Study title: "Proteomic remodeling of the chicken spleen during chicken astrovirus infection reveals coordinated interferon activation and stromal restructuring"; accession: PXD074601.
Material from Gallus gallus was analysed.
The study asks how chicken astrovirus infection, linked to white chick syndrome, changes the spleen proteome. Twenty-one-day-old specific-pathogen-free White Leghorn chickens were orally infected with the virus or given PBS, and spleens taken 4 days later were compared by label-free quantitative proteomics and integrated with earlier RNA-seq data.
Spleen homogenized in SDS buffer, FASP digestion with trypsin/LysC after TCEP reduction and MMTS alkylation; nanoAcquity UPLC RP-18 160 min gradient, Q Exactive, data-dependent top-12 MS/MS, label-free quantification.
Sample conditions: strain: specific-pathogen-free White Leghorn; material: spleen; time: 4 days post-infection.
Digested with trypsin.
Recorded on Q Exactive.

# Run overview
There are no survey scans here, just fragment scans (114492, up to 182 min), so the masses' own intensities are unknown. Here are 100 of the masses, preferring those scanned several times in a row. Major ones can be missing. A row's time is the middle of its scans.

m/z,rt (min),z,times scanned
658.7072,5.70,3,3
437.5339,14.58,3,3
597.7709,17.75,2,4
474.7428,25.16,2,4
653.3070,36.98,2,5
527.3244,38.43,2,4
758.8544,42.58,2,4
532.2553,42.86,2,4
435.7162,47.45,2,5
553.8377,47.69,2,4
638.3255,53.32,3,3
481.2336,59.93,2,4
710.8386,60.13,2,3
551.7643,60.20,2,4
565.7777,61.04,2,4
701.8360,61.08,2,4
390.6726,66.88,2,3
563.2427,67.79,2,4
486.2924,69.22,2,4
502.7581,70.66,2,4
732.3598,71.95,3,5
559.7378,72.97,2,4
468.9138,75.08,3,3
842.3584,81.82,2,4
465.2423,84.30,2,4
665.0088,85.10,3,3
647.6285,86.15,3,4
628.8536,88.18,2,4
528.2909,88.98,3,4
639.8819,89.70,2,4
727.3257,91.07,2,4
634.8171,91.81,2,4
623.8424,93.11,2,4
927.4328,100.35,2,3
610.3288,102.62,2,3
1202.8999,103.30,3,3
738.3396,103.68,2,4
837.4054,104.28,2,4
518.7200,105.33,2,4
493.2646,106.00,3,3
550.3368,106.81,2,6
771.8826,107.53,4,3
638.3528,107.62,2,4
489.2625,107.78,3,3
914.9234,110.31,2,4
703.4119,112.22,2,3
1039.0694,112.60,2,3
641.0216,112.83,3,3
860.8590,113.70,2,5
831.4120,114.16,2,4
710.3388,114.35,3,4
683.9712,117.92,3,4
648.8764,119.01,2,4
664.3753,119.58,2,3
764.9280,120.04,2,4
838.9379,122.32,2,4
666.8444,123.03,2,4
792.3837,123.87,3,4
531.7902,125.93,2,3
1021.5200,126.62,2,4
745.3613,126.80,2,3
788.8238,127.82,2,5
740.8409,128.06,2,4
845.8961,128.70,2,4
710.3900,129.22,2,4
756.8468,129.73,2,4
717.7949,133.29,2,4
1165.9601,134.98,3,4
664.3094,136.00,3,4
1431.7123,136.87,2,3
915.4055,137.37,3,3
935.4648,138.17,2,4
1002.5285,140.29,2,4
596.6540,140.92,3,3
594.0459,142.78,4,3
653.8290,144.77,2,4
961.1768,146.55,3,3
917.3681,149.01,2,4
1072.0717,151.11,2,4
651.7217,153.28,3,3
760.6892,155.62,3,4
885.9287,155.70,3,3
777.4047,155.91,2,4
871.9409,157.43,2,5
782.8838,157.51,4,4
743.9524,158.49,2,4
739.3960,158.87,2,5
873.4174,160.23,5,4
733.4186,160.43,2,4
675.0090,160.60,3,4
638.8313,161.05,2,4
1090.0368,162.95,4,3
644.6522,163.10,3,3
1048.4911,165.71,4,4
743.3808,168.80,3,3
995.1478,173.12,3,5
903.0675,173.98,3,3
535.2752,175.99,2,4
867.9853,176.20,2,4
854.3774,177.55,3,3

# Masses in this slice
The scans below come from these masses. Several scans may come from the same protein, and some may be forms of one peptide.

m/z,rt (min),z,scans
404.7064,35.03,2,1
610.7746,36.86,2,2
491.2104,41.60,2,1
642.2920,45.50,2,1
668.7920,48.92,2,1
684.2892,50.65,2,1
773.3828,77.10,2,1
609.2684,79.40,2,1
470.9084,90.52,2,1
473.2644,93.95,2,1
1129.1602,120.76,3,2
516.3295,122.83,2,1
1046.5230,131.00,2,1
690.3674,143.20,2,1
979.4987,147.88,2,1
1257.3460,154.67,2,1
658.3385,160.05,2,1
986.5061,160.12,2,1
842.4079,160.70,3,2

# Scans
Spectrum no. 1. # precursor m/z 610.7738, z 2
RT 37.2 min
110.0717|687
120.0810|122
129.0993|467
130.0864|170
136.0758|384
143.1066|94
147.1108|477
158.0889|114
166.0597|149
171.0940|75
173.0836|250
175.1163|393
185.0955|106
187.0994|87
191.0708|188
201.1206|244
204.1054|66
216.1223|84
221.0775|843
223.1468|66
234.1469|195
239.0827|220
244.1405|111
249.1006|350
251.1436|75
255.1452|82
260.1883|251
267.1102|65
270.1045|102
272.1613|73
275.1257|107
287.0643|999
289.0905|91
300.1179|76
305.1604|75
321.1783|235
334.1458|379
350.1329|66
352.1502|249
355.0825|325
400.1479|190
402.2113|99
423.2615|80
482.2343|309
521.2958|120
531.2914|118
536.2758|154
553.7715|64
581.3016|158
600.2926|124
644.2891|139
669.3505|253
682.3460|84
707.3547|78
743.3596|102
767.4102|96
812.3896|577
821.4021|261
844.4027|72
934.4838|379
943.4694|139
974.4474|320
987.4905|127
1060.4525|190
First choice: C(mmts)HLNADTVSSK, probability 99%
Annotation:
ion	m/z
y_1	147.1108
y_2	234.1469
y_3	321.1783
y_5	521.2958
y_7	707.3547
y_8	821.4021
y_9	934.4838
y_10++	536.2758
b_2	287.0643
b_3	400.1479
y_1-NH3	130.0864
immonium H	110.0717

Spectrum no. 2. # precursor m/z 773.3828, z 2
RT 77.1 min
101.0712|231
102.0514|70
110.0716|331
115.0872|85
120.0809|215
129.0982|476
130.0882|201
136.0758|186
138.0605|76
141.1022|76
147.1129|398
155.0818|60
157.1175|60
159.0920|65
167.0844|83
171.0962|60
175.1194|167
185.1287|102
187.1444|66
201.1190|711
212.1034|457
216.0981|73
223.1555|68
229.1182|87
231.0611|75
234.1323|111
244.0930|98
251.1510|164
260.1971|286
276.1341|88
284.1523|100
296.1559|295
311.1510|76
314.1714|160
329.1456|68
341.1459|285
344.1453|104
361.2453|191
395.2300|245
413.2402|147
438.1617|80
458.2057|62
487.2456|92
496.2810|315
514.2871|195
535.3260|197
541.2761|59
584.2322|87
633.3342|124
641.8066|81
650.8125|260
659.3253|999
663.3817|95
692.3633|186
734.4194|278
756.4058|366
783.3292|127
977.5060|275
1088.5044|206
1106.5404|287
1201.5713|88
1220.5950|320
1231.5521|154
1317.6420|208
First choice: DIPNENEAQFQIK, probability 99%
Annotation:
ion	m/z
y_1	147.1129
y_2	260.1971
y_4	535.3260
y_5	663.3817
y_6	734.4194
y_8	977.5060
y_9	1106.5404
y_10	1220.5950
y_11	1317.6420
y_11++	659.3253
b_2	229.1182
y_1-NH3	130.0882
y_11-NH3++	650.8125
int(EAQ)	329.1456
int(PNE)	341.1459
int(PNENE)	584.2322
immonium Q	101.0712
immonium F	120.0809

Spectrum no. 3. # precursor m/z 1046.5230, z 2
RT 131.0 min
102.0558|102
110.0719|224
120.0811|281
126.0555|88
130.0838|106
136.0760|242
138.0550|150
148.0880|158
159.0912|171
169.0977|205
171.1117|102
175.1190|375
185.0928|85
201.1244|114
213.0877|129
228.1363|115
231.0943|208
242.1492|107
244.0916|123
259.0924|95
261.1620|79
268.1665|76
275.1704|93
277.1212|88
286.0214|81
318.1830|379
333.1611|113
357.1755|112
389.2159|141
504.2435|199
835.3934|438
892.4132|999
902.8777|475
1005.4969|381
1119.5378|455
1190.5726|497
First choice: FGLLDQDLANIGPAYDNQK, probability 99%
Annotation:
ion	m/z
y_2	275.1704
y_3	389.2159
y_4	504.2435
y_7	835.3934
y_8	892.4132
y_9	1005.4969
y_10	1119.5378
y_11	1190.5726
b_3	318.1830
y_1-NH3	130.0838
int(PA)	169.0977
int(GL)	171.1117
int(DQ)	244.0916
int(IGP)	268.1665
int(LDQ)	357.1755
immonium F	120.0811
immonium Y	136.0760

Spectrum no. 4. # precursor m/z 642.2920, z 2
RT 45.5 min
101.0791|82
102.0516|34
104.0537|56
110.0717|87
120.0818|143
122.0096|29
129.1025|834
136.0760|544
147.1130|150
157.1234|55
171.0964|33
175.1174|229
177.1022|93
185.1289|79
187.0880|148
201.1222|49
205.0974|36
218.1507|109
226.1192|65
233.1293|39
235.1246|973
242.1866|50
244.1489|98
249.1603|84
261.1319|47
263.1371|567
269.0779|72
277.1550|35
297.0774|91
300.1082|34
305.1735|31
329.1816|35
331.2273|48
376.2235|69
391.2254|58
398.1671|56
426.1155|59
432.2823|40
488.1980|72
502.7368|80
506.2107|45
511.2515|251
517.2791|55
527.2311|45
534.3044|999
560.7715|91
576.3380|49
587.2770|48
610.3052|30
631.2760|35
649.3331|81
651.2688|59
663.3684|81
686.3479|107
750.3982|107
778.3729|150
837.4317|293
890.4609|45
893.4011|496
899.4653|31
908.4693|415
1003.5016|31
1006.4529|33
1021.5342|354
First choice: C(mmts)LKDEDPYVR, probability 99%
Annotation:
ion	m/z
y_1	175.1174
y_4	534.3044
y_5	649.3331
y_6	778.3729
y_7	893.4011
y_8++	511.2515
b_4	506.2107
y_4-NH3	517.2791
y_8-NH3++	502.7368
b_4-H2O	488.1980
a_1	122.0096
immonium Y	136.0760

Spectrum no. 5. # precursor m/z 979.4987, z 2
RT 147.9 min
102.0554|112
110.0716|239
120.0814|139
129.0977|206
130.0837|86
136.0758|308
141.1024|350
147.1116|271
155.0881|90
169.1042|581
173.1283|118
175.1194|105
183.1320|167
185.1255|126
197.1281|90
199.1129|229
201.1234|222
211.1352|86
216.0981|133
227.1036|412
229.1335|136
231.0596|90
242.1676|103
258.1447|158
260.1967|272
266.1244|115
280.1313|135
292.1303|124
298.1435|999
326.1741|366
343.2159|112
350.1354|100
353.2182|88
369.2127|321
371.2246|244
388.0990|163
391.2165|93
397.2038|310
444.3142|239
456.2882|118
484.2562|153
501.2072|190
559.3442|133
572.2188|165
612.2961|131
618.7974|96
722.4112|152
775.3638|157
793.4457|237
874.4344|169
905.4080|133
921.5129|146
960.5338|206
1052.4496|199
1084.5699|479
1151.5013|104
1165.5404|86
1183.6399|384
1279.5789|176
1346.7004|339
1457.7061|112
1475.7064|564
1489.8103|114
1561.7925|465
First choice: APEVSQYVYQAYDAILK, probability 99%
Annotation:
ion	m/z
y_1	147.1116
y_2	260.1967
y_4	444.3142
y_5	559.3442
y_6	722.4112
y_7	793.4457
y_8	921.5129
y_9	1084.5699
y_10	1183.6399
y_11	1346.7004
y_13	1561.7925
b_3	298.1435
b_4	397.2038
b_6	612.2961
b_7	775.3638
b_8	874.4344
b_10	1165.5404
y_1-NH3	130.0837
y_12-NH3	1457.7061
b_3-H2O	280.1313
a_2	141.1024
a_4	369.2127
int(SQ)	216.0981
int(PE)	227.1036
int(QY)	292.1303
int(PEV)	326.1741
int(AYD)	350.1354
immonium E	102.0554
immonium Y	136.0758

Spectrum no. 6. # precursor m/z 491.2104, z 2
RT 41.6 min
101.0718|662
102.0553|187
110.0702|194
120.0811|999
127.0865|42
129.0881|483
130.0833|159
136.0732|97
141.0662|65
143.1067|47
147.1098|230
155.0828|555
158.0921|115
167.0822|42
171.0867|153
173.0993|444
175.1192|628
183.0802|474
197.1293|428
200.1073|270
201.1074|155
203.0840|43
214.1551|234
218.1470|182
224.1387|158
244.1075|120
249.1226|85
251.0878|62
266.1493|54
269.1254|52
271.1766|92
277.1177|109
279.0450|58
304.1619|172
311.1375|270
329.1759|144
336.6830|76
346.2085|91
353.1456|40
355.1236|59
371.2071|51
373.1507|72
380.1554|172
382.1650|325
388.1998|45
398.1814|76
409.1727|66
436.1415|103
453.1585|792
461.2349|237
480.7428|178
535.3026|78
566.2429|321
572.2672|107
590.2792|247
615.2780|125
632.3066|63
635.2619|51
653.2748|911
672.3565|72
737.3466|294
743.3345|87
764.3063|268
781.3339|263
First choice: EAQSIC(mmts)ER, probability 99%
Annotation:
ion	m/z
y_1	175.1192
y_2	304.1619
y_3	453.1585
y_4	566.2429
y_5	653.2748
y_6	781.3339
y_1-NH3	158.0921
y_5-H2O	635.2619
y_6-NH3	764.3063
y_6-H2O++	382.1650
b_3-H2O	311.1375
a_1	102.0553
immonium Q	101.0718

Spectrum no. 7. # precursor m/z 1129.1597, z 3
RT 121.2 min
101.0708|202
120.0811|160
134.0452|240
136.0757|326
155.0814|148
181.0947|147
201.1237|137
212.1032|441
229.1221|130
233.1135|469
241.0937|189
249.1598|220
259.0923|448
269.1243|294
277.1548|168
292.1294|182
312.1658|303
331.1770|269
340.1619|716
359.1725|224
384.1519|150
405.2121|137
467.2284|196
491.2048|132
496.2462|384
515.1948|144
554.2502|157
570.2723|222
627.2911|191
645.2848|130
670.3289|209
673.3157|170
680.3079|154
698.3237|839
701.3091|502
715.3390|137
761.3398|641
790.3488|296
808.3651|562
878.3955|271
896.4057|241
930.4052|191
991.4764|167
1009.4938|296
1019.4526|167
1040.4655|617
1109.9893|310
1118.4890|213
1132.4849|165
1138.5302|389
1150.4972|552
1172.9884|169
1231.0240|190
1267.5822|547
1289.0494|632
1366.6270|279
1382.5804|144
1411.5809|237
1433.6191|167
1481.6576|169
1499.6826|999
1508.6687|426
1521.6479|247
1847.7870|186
First choice: no peptide assigned

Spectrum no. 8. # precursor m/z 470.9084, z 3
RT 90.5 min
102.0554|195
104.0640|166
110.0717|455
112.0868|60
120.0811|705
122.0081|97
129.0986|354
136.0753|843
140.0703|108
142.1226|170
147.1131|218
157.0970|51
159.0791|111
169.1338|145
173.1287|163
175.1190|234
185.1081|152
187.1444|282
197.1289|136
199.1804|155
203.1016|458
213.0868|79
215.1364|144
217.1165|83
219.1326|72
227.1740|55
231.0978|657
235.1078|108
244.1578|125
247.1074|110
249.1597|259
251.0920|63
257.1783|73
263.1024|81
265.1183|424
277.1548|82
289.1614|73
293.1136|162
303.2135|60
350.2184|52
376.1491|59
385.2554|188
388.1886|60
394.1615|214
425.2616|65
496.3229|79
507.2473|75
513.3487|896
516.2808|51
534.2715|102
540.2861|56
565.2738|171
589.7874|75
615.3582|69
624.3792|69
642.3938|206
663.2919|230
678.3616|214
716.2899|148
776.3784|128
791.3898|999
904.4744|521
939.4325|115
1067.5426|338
First choice: ITEYLC(mmts)EPLRK, probability 99%
Annotation:
ion	m/z
y_1	147.1131
y_2	303.2135
y_4	513.3487
y_4++	257.1783
y_5	642.3938
y_6	791.3898
y_7	904.4744
y_8	1067.5426
y_8++	534.2715
b_2	215.1364
b_4	507.2473
y_4-NH3	496.3229
y_5-H2O	624.3792
y_9-H2O++	589.7874
b_2-H2O	197.1289
a_2	187.1444
int(TEY-H2O)	376.1491
int(TEY)	394.1615
immonium E	102.0554
immonium R-NH3	112.0868
immonium Y	136.0753

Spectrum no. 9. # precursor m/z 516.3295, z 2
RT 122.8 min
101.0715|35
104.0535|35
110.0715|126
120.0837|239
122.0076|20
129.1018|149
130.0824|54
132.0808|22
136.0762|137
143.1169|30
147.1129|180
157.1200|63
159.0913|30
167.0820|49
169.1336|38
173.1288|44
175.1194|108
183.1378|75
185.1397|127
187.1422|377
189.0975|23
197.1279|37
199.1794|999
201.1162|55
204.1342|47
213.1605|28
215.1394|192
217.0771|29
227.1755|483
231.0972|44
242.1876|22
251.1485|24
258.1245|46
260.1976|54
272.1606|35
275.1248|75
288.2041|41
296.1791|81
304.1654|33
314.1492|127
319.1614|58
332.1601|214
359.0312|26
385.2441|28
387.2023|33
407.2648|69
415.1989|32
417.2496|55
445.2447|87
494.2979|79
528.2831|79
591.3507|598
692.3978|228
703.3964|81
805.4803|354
First choice: LLLTPSFLK, probability 99%
Annotation:
ion	m/z
y_1	147.1129
y_2	260.1976
y_3	407.2648
y_4	494.2979
y_5	591.3507
y_5++	296.1791
y_6	692.3978
y_7	805.4803
b_2	227.1755
y_1-H2O	129.1018
y_2-H2O	242.1876
a_2	199.1794
int(LT-CO)	187.1422
int(LT-H2O)	197.1279
int(LT)	215.1394
int(PSF-H2O)	314.1492
int(PSF)	332.1601
int(PSFL)	445.2447

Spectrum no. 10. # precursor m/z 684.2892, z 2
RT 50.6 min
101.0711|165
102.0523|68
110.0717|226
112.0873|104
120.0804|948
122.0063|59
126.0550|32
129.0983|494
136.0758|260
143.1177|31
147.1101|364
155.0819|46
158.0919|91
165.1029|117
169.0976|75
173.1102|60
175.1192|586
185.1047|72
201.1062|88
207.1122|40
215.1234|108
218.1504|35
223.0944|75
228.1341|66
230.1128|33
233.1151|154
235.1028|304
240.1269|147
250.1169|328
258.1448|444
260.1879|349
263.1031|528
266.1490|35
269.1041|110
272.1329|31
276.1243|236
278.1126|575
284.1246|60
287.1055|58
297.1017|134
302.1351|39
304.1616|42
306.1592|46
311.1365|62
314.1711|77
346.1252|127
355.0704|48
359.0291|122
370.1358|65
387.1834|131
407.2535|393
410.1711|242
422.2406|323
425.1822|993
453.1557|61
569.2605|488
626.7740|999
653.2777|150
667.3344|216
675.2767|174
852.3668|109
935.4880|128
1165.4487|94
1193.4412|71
Compared with scan 6, the neutral mass is about 386.16 Da heavier. Recurring here: that scan's y_1, y_2, y_3 and y_5.
First choice: DDREAQSIC(mmts)ER, probability 85%
Annotation:
ion	m/z
y_1	175.1192
y_2	304.1616
y_3	453.1557
y_5	653.2777
y_7	852.3668
y_9++	569.2605
y_10++	626.7740
b_10	1193.4412
y_1-NH3	158.0919
b_3-NH3	370.1358
parent-H2O++	675.2767
immonium Q	101.0711
immonium R-NH3	112.0873

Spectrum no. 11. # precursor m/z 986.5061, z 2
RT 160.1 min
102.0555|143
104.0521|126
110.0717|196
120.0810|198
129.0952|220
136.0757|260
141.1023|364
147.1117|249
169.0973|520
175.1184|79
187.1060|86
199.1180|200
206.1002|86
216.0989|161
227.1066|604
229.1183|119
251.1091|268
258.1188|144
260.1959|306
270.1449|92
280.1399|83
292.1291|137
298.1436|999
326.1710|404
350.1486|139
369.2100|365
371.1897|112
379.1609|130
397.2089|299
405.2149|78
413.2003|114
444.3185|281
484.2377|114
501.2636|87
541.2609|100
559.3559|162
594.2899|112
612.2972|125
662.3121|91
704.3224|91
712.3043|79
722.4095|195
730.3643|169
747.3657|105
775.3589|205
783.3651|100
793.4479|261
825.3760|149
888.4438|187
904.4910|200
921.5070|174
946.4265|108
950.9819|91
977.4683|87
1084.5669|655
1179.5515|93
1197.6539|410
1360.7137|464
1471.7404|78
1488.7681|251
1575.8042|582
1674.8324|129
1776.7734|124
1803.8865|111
First choice: APEVSQYIYQAYDAILK, probability 99%
Annotation:
ion	m/z
y_1	147.1117
y_2	260.1959
y_4	444.3185
y_5	559.3559
y_6	722.4095
y_7	793.4479
y_8	921.5070
y_9	1084.5669
y_10	1197.6539
y_11	1360.7137
y_12	1488.7681
y_13	1575.8042
y_15	1803.8865
y_16++	950.9819
b_2	169.0973
b_3	298.1436
b_4	397.2089
b_5	484.2377
b_6	612.2972
b_7	775.3589
b_8	888.4438
b_10	1179.5515
y_8-NH3	904.4910
y_12-NH3	1471.7404
b_6-H2O	594.2899
a_2	141.1023
a_3	270.1449
a_4	369.2100
a_7	747.3657
int(VS)	187.1060
int(SQ)	216.0989
int(EV)	229.1183
int(QY)	292.1291
int(PEV)	326.1710
int(SQY)	379.1609
int(QYI)	405.2149
int(PEVS)	413.2003
int(PEVSQ)	541.2609
int(PEVSQY)	704.3224
immonium E	102.0555
immonium Y	136.0757

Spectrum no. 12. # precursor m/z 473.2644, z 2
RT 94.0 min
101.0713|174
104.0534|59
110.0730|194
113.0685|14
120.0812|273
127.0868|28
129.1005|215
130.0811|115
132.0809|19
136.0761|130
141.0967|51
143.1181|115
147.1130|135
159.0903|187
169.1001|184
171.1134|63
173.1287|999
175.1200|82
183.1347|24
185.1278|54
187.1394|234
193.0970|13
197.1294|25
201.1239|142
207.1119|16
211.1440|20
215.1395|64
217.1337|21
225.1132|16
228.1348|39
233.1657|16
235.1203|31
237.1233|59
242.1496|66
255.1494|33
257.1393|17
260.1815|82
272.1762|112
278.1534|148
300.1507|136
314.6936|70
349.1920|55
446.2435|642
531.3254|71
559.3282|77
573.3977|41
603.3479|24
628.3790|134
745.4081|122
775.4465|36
First choice: TVWLPAMK, probability 99%
Annotation:
ion	m/z
y_1	147.1130
y_2	278.1534
y_3	349.1920
y_4	446.2435
y_5	559.3282
y_6	745.4081
b_2	201.1239
a_2	173.1287
int(LP)	211.1440
immonium M	104.0534
immonium W	159.0903

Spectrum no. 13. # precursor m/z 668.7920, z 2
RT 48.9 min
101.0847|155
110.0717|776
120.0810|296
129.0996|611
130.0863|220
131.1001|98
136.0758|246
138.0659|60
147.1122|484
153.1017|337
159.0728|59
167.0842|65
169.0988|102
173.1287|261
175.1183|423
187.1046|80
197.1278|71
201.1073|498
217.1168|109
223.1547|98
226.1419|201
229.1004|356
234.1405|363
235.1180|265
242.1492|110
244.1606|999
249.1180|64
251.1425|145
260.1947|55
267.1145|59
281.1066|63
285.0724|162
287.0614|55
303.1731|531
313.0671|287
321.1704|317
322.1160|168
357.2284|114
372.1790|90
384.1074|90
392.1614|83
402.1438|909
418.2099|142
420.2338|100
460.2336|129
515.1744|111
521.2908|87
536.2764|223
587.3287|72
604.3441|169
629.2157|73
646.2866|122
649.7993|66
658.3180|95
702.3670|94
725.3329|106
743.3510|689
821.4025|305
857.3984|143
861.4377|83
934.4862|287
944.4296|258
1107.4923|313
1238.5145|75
First choice: DC(mmts)HLNADTVSSK as its M+1 isotope, probability 99%
Annotation:
ion	m/z
y_1	147.1122
y_2	234.1405
y_3	321.1704
y_5	521.2908
y_8	821.4025
y_9	934.4862
y_10++	536.2764
b_4	515.1744
b_5	629.2157
y_1-NH3	130.0863
y_2-NH3	217.1168
immonium H	110.0717

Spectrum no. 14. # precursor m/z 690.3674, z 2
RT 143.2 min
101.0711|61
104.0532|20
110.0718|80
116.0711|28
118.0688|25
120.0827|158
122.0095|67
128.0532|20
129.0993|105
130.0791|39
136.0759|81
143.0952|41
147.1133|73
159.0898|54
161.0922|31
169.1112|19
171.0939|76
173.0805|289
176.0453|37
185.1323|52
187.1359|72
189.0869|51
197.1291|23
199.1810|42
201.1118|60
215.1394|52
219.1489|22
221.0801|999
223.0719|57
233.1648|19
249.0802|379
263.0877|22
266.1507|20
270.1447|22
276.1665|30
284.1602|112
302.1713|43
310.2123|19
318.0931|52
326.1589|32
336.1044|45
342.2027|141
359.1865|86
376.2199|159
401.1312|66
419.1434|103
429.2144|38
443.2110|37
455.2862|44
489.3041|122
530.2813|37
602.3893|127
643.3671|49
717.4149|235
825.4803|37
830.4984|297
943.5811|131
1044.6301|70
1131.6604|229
First choice: C(mmts)VSTLLDLIQTK, probability 99%
Annotation:
ion	m/z
y_1	147.1133
y_3	376.2199
y_4	489.3041
y_5	602.3893
y_6	717.4149
y_7	830.4984
y_8	943.5811
y_9	1044.6301
y_10	1131.6604
b_3	336.1044
b_3-H2O	318.0931
b_4-H2O	419.1434
a_1	122.0095
a_2	221.0801
int(ST-CO)	161.0922
int(ST)	189.0869
int(TL-H2O)	197.1291
int(TL)	215.1394
int(STL-H2O)	284.1602
int(STL)	302.1713
int(LLD)	342.2027
int(LLDL)	455.2862
immonium Q	101.0711

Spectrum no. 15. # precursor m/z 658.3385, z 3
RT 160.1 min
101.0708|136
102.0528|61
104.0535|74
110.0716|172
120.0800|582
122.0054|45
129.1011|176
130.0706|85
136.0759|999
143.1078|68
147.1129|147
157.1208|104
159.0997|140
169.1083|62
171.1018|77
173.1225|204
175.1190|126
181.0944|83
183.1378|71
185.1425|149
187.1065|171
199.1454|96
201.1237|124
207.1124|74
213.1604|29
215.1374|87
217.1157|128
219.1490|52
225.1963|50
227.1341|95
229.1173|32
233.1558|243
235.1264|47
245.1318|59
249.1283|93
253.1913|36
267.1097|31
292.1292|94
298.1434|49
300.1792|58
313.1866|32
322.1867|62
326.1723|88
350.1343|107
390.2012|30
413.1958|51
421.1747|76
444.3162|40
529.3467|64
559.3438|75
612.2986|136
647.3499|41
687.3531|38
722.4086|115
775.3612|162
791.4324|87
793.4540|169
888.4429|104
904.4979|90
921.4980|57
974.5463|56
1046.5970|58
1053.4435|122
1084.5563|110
First choice: APEVSQYIYQAYDAILK as its M+1 isotope, probability 99%
Annotation:
ion	m/z
y_1	147.1129
y_4	444.3162
y_5	559.3438
y_6	722.4086
y_7	793.4540
y_8	921.4980
y_9	1084.5563
b_3	298.1434
b_6	612.2986
b_7	775.3612
b_8	888.4429
y_1-H2O	129.1011
int(PEV)	326.1723
int(AYD)	350.1343
int(AYDA)	421.1747
immonium Q	101.0708
immonium Y	136.0759

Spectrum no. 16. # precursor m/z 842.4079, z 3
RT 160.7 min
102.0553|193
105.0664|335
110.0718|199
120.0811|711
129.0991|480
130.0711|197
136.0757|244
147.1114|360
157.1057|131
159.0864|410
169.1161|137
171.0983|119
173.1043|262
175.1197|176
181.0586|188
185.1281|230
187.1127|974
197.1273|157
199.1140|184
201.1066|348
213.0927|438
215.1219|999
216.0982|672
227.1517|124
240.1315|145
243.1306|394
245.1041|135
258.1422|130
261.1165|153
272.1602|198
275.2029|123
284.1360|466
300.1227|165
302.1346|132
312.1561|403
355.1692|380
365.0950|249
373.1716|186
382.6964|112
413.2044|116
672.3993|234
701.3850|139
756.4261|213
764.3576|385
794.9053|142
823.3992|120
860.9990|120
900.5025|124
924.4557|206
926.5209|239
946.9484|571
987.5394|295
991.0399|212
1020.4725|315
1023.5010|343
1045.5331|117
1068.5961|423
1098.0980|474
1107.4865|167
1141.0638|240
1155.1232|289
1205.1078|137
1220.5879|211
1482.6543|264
First choice: DVSALFPDVVNC(mmts)MQTDNLELKK, probability 90%
Annotation:
ion	m/z
y_1	147.1114
y_2	275.2029
y_12	1482.6543
y_16++	946.9484
y_17++	1020.4725
b_3	302.1346
b_4	373.1716
immonium E	102.0553
immonium F	120.0811

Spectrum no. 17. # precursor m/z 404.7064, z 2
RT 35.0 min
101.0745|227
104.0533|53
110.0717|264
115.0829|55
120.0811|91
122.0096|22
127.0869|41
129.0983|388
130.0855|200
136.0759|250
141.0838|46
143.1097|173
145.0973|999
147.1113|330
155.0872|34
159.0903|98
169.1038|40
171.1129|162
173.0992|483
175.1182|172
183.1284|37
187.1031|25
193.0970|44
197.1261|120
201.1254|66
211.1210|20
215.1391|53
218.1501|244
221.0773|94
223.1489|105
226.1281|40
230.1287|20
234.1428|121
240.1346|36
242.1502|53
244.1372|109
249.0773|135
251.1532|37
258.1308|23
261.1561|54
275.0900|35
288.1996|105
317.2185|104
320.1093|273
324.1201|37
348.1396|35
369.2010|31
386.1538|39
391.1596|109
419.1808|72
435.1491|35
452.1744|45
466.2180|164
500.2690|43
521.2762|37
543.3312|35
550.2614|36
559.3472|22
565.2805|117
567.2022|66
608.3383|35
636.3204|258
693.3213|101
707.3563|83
First choice: TAAVC(mmts)VAK, probability 99%
Annotation:
ion	m/z
y_1	147.1113
y_2	218.1501
y_3	317.2185
y_4	466.2180
y_5	565.2805
y_6	636.3204
y_7	707.3563
y_1-NH3	130.0855
y_2-NH3	201.1254
a_2	145.0973
int(AAV)	242.1502
int(AVC(mmts))	320.1093
int(VC(mmts)V)	348.1396
int(AVC(mmts)V)	419.1808

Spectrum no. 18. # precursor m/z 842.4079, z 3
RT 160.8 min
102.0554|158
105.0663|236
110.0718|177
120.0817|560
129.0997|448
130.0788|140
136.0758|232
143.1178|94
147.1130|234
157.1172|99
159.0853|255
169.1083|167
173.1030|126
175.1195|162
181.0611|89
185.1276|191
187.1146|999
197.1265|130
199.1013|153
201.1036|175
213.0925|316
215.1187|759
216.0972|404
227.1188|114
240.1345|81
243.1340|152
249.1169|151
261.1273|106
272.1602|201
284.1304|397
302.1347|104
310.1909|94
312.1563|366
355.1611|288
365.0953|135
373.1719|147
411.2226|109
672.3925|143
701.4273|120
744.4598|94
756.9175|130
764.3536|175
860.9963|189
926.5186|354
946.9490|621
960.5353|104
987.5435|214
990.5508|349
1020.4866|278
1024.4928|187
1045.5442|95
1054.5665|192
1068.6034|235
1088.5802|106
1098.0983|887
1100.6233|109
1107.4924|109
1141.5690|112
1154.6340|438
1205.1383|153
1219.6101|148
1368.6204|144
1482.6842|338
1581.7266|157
Same precursor as scan 16 and at about the same time. Recurring here: scan 16's b_3, b_4, y_1, y_12, y_16++ and y_17++.
First choice: DVSALFPDVVNC(mmts)MQTDNLELKK, probability 99%
Annotation:
ion	m/z
y_1	147.1130
y_6	744.4598
y_8	960.5353
y_11	1368.6204
y_12	1482.6842
y_13	1581.7266
y_16++	946.9490
y_17++	1020.4866
b_3	302.1347
b_4	373.1719
b_4-H2O	355.1611
int(SAL)	272.1602
int(PDV)	312.1563
int(PDVV)	411.2226
immonium E	102.0554
immonium F	120.0817

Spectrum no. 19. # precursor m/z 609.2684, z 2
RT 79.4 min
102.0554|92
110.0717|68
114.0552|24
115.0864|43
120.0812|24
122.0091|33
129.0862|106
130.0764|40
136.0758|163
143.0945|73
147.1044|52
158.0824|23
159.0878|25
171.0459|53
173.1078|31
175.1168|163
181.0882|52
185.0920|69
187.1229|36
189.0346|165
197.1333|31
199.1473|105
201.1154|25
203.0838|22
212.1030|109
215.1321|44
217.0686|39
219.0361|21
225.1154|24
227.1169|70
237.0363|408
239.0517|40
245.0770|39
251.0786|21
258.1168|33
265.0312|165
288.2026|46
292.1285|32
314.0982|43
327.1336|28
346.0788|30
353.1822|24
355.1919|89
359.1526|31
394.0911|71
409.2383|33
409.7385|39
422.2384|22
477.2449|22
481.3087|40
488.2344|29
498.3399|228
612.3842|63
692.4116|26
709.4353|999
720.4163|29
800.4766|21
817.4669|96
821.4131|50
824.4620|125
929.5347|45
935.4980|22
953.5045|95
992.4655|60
First choice: DC(mmts)EDPNPLIR, probability 99%
Annotation:
ion	m/z
y_1	175.1168
y_2	288.2026
y_4	498.3399
y_5	612.3842
y_6	709.4353
y_7	824.4620
y_8	953.5045
b_2	265.0312
y_4-NH3	481.3087
y_6-NH3	692.4116
y_8-H2O	935.4980
a_2	237.0363
int(PN)	212.1030
int(ED)	245.0770
int(PNPL)	422.2384
immonium E	102.0554

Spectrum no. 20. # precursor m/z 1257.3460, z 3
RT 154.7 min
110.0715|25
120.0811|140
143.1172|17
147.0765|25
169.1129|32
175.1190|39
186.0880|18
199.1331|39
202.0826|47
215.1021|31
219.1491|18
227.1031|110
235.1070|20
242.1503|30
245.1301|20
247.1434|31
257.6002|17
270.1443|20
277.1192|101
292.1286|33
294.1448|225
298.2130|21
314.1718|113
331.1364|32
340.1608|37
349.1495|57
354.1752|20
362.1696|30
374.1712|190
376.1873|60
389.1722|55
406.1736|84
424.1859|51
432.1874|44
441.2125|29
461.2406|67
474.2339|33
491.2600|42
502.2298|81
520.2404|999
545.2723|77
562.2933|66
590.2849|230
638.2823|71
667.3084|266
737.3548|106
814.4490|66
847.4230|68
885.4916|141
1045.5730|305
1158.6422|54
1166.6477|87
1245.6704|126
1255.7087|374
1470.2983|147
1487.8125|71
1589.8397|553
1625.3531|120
First choice: NSFGLAPAAPLQVHAPLAPNQSVEISLPLNTVGSVMK as its M+2 isotope, probability 90%
Annotation:
ion	m/z
y_10	1045.5730
y_11	1158.6422
y_12	1245.6704
y_14	1487.8125
y_28++	1470.2983
y_31++	1589.8397
b_2	202.0826
b_3	349.1495
b_4	406.1736
b_6	590.2849
b_3-H2O	331.1364
b_5-NH3	502.2298
a_6	562.2933
int(GLA)	242.1503
int(SFG)	292.1286
int(PNQ)	340.1608
immonium H	110.0715
immonium F	120.0811

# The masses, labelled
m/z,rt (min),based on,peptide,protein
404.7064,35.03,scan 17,TAAVC(mmts)VAK,AP1B1
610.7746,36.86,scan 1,C(mmts)HLNADTVSSK,a variant or close relative of AP1B1
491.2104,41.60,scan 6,EAQSIC(mmts)ER,AP1B1
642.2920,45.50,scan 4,C(mmts)LKDEDPYVR,AP1B1
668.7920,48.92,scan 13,DC(mmts)HLNADTVSSK as its M+1 isotope,a variant or close relative of AP1B1
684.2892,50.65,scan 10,DDREAQSIC(mmts)ER,AP1B1
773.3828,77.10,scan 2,DIPNENEAQFQIK,AP1B1
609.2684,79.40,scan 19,DC(mmts)EDPNPLIR,AP1B1
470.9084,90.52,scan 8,ITEYLC(mmts)EPLRK,AP1B1
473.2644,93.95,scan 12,TVWLPAMK,AP1B1
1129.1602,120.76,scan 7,unassigned,-
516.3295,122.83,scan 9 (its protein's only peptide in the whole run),LLLTPSFLK,DERL3 (rests on one peptide)
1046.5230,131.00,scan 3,FGLLDQDLANIGPAYDNQK,ASH2L
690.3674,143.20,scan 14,C(mmts)VSTLLDLIQTK,AP1B1
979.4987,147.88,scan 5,APEVSQYVYQAYDAILK,AP1B1
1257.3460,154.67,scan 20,NSFGLAPAAPLQVHAPLAPNQSVEISLPLNTVGSVMK as its M+2 isotope,AP1B1
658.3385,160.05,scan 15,APEVSQYIYQAYDAILK as its M+1 isotope,a variant or close relative of AP1B1
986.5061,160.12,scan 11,APEVSQYIYQAYDAILK,a variant or close relative of AP1B1
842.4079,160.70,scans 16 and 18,DVSALFPDVVNC(mmts)MQTDNLELKK,AP1B1

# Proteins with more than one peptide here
- Scans 1, 2, 4, 5, 6, 8, 10, 11, 12, 13, 14, 15, 16, 17, 18, 19 and 20: 15 peptides of AP complex subunit beta (AP1B1, A0A8V0X519) or of its close relatives.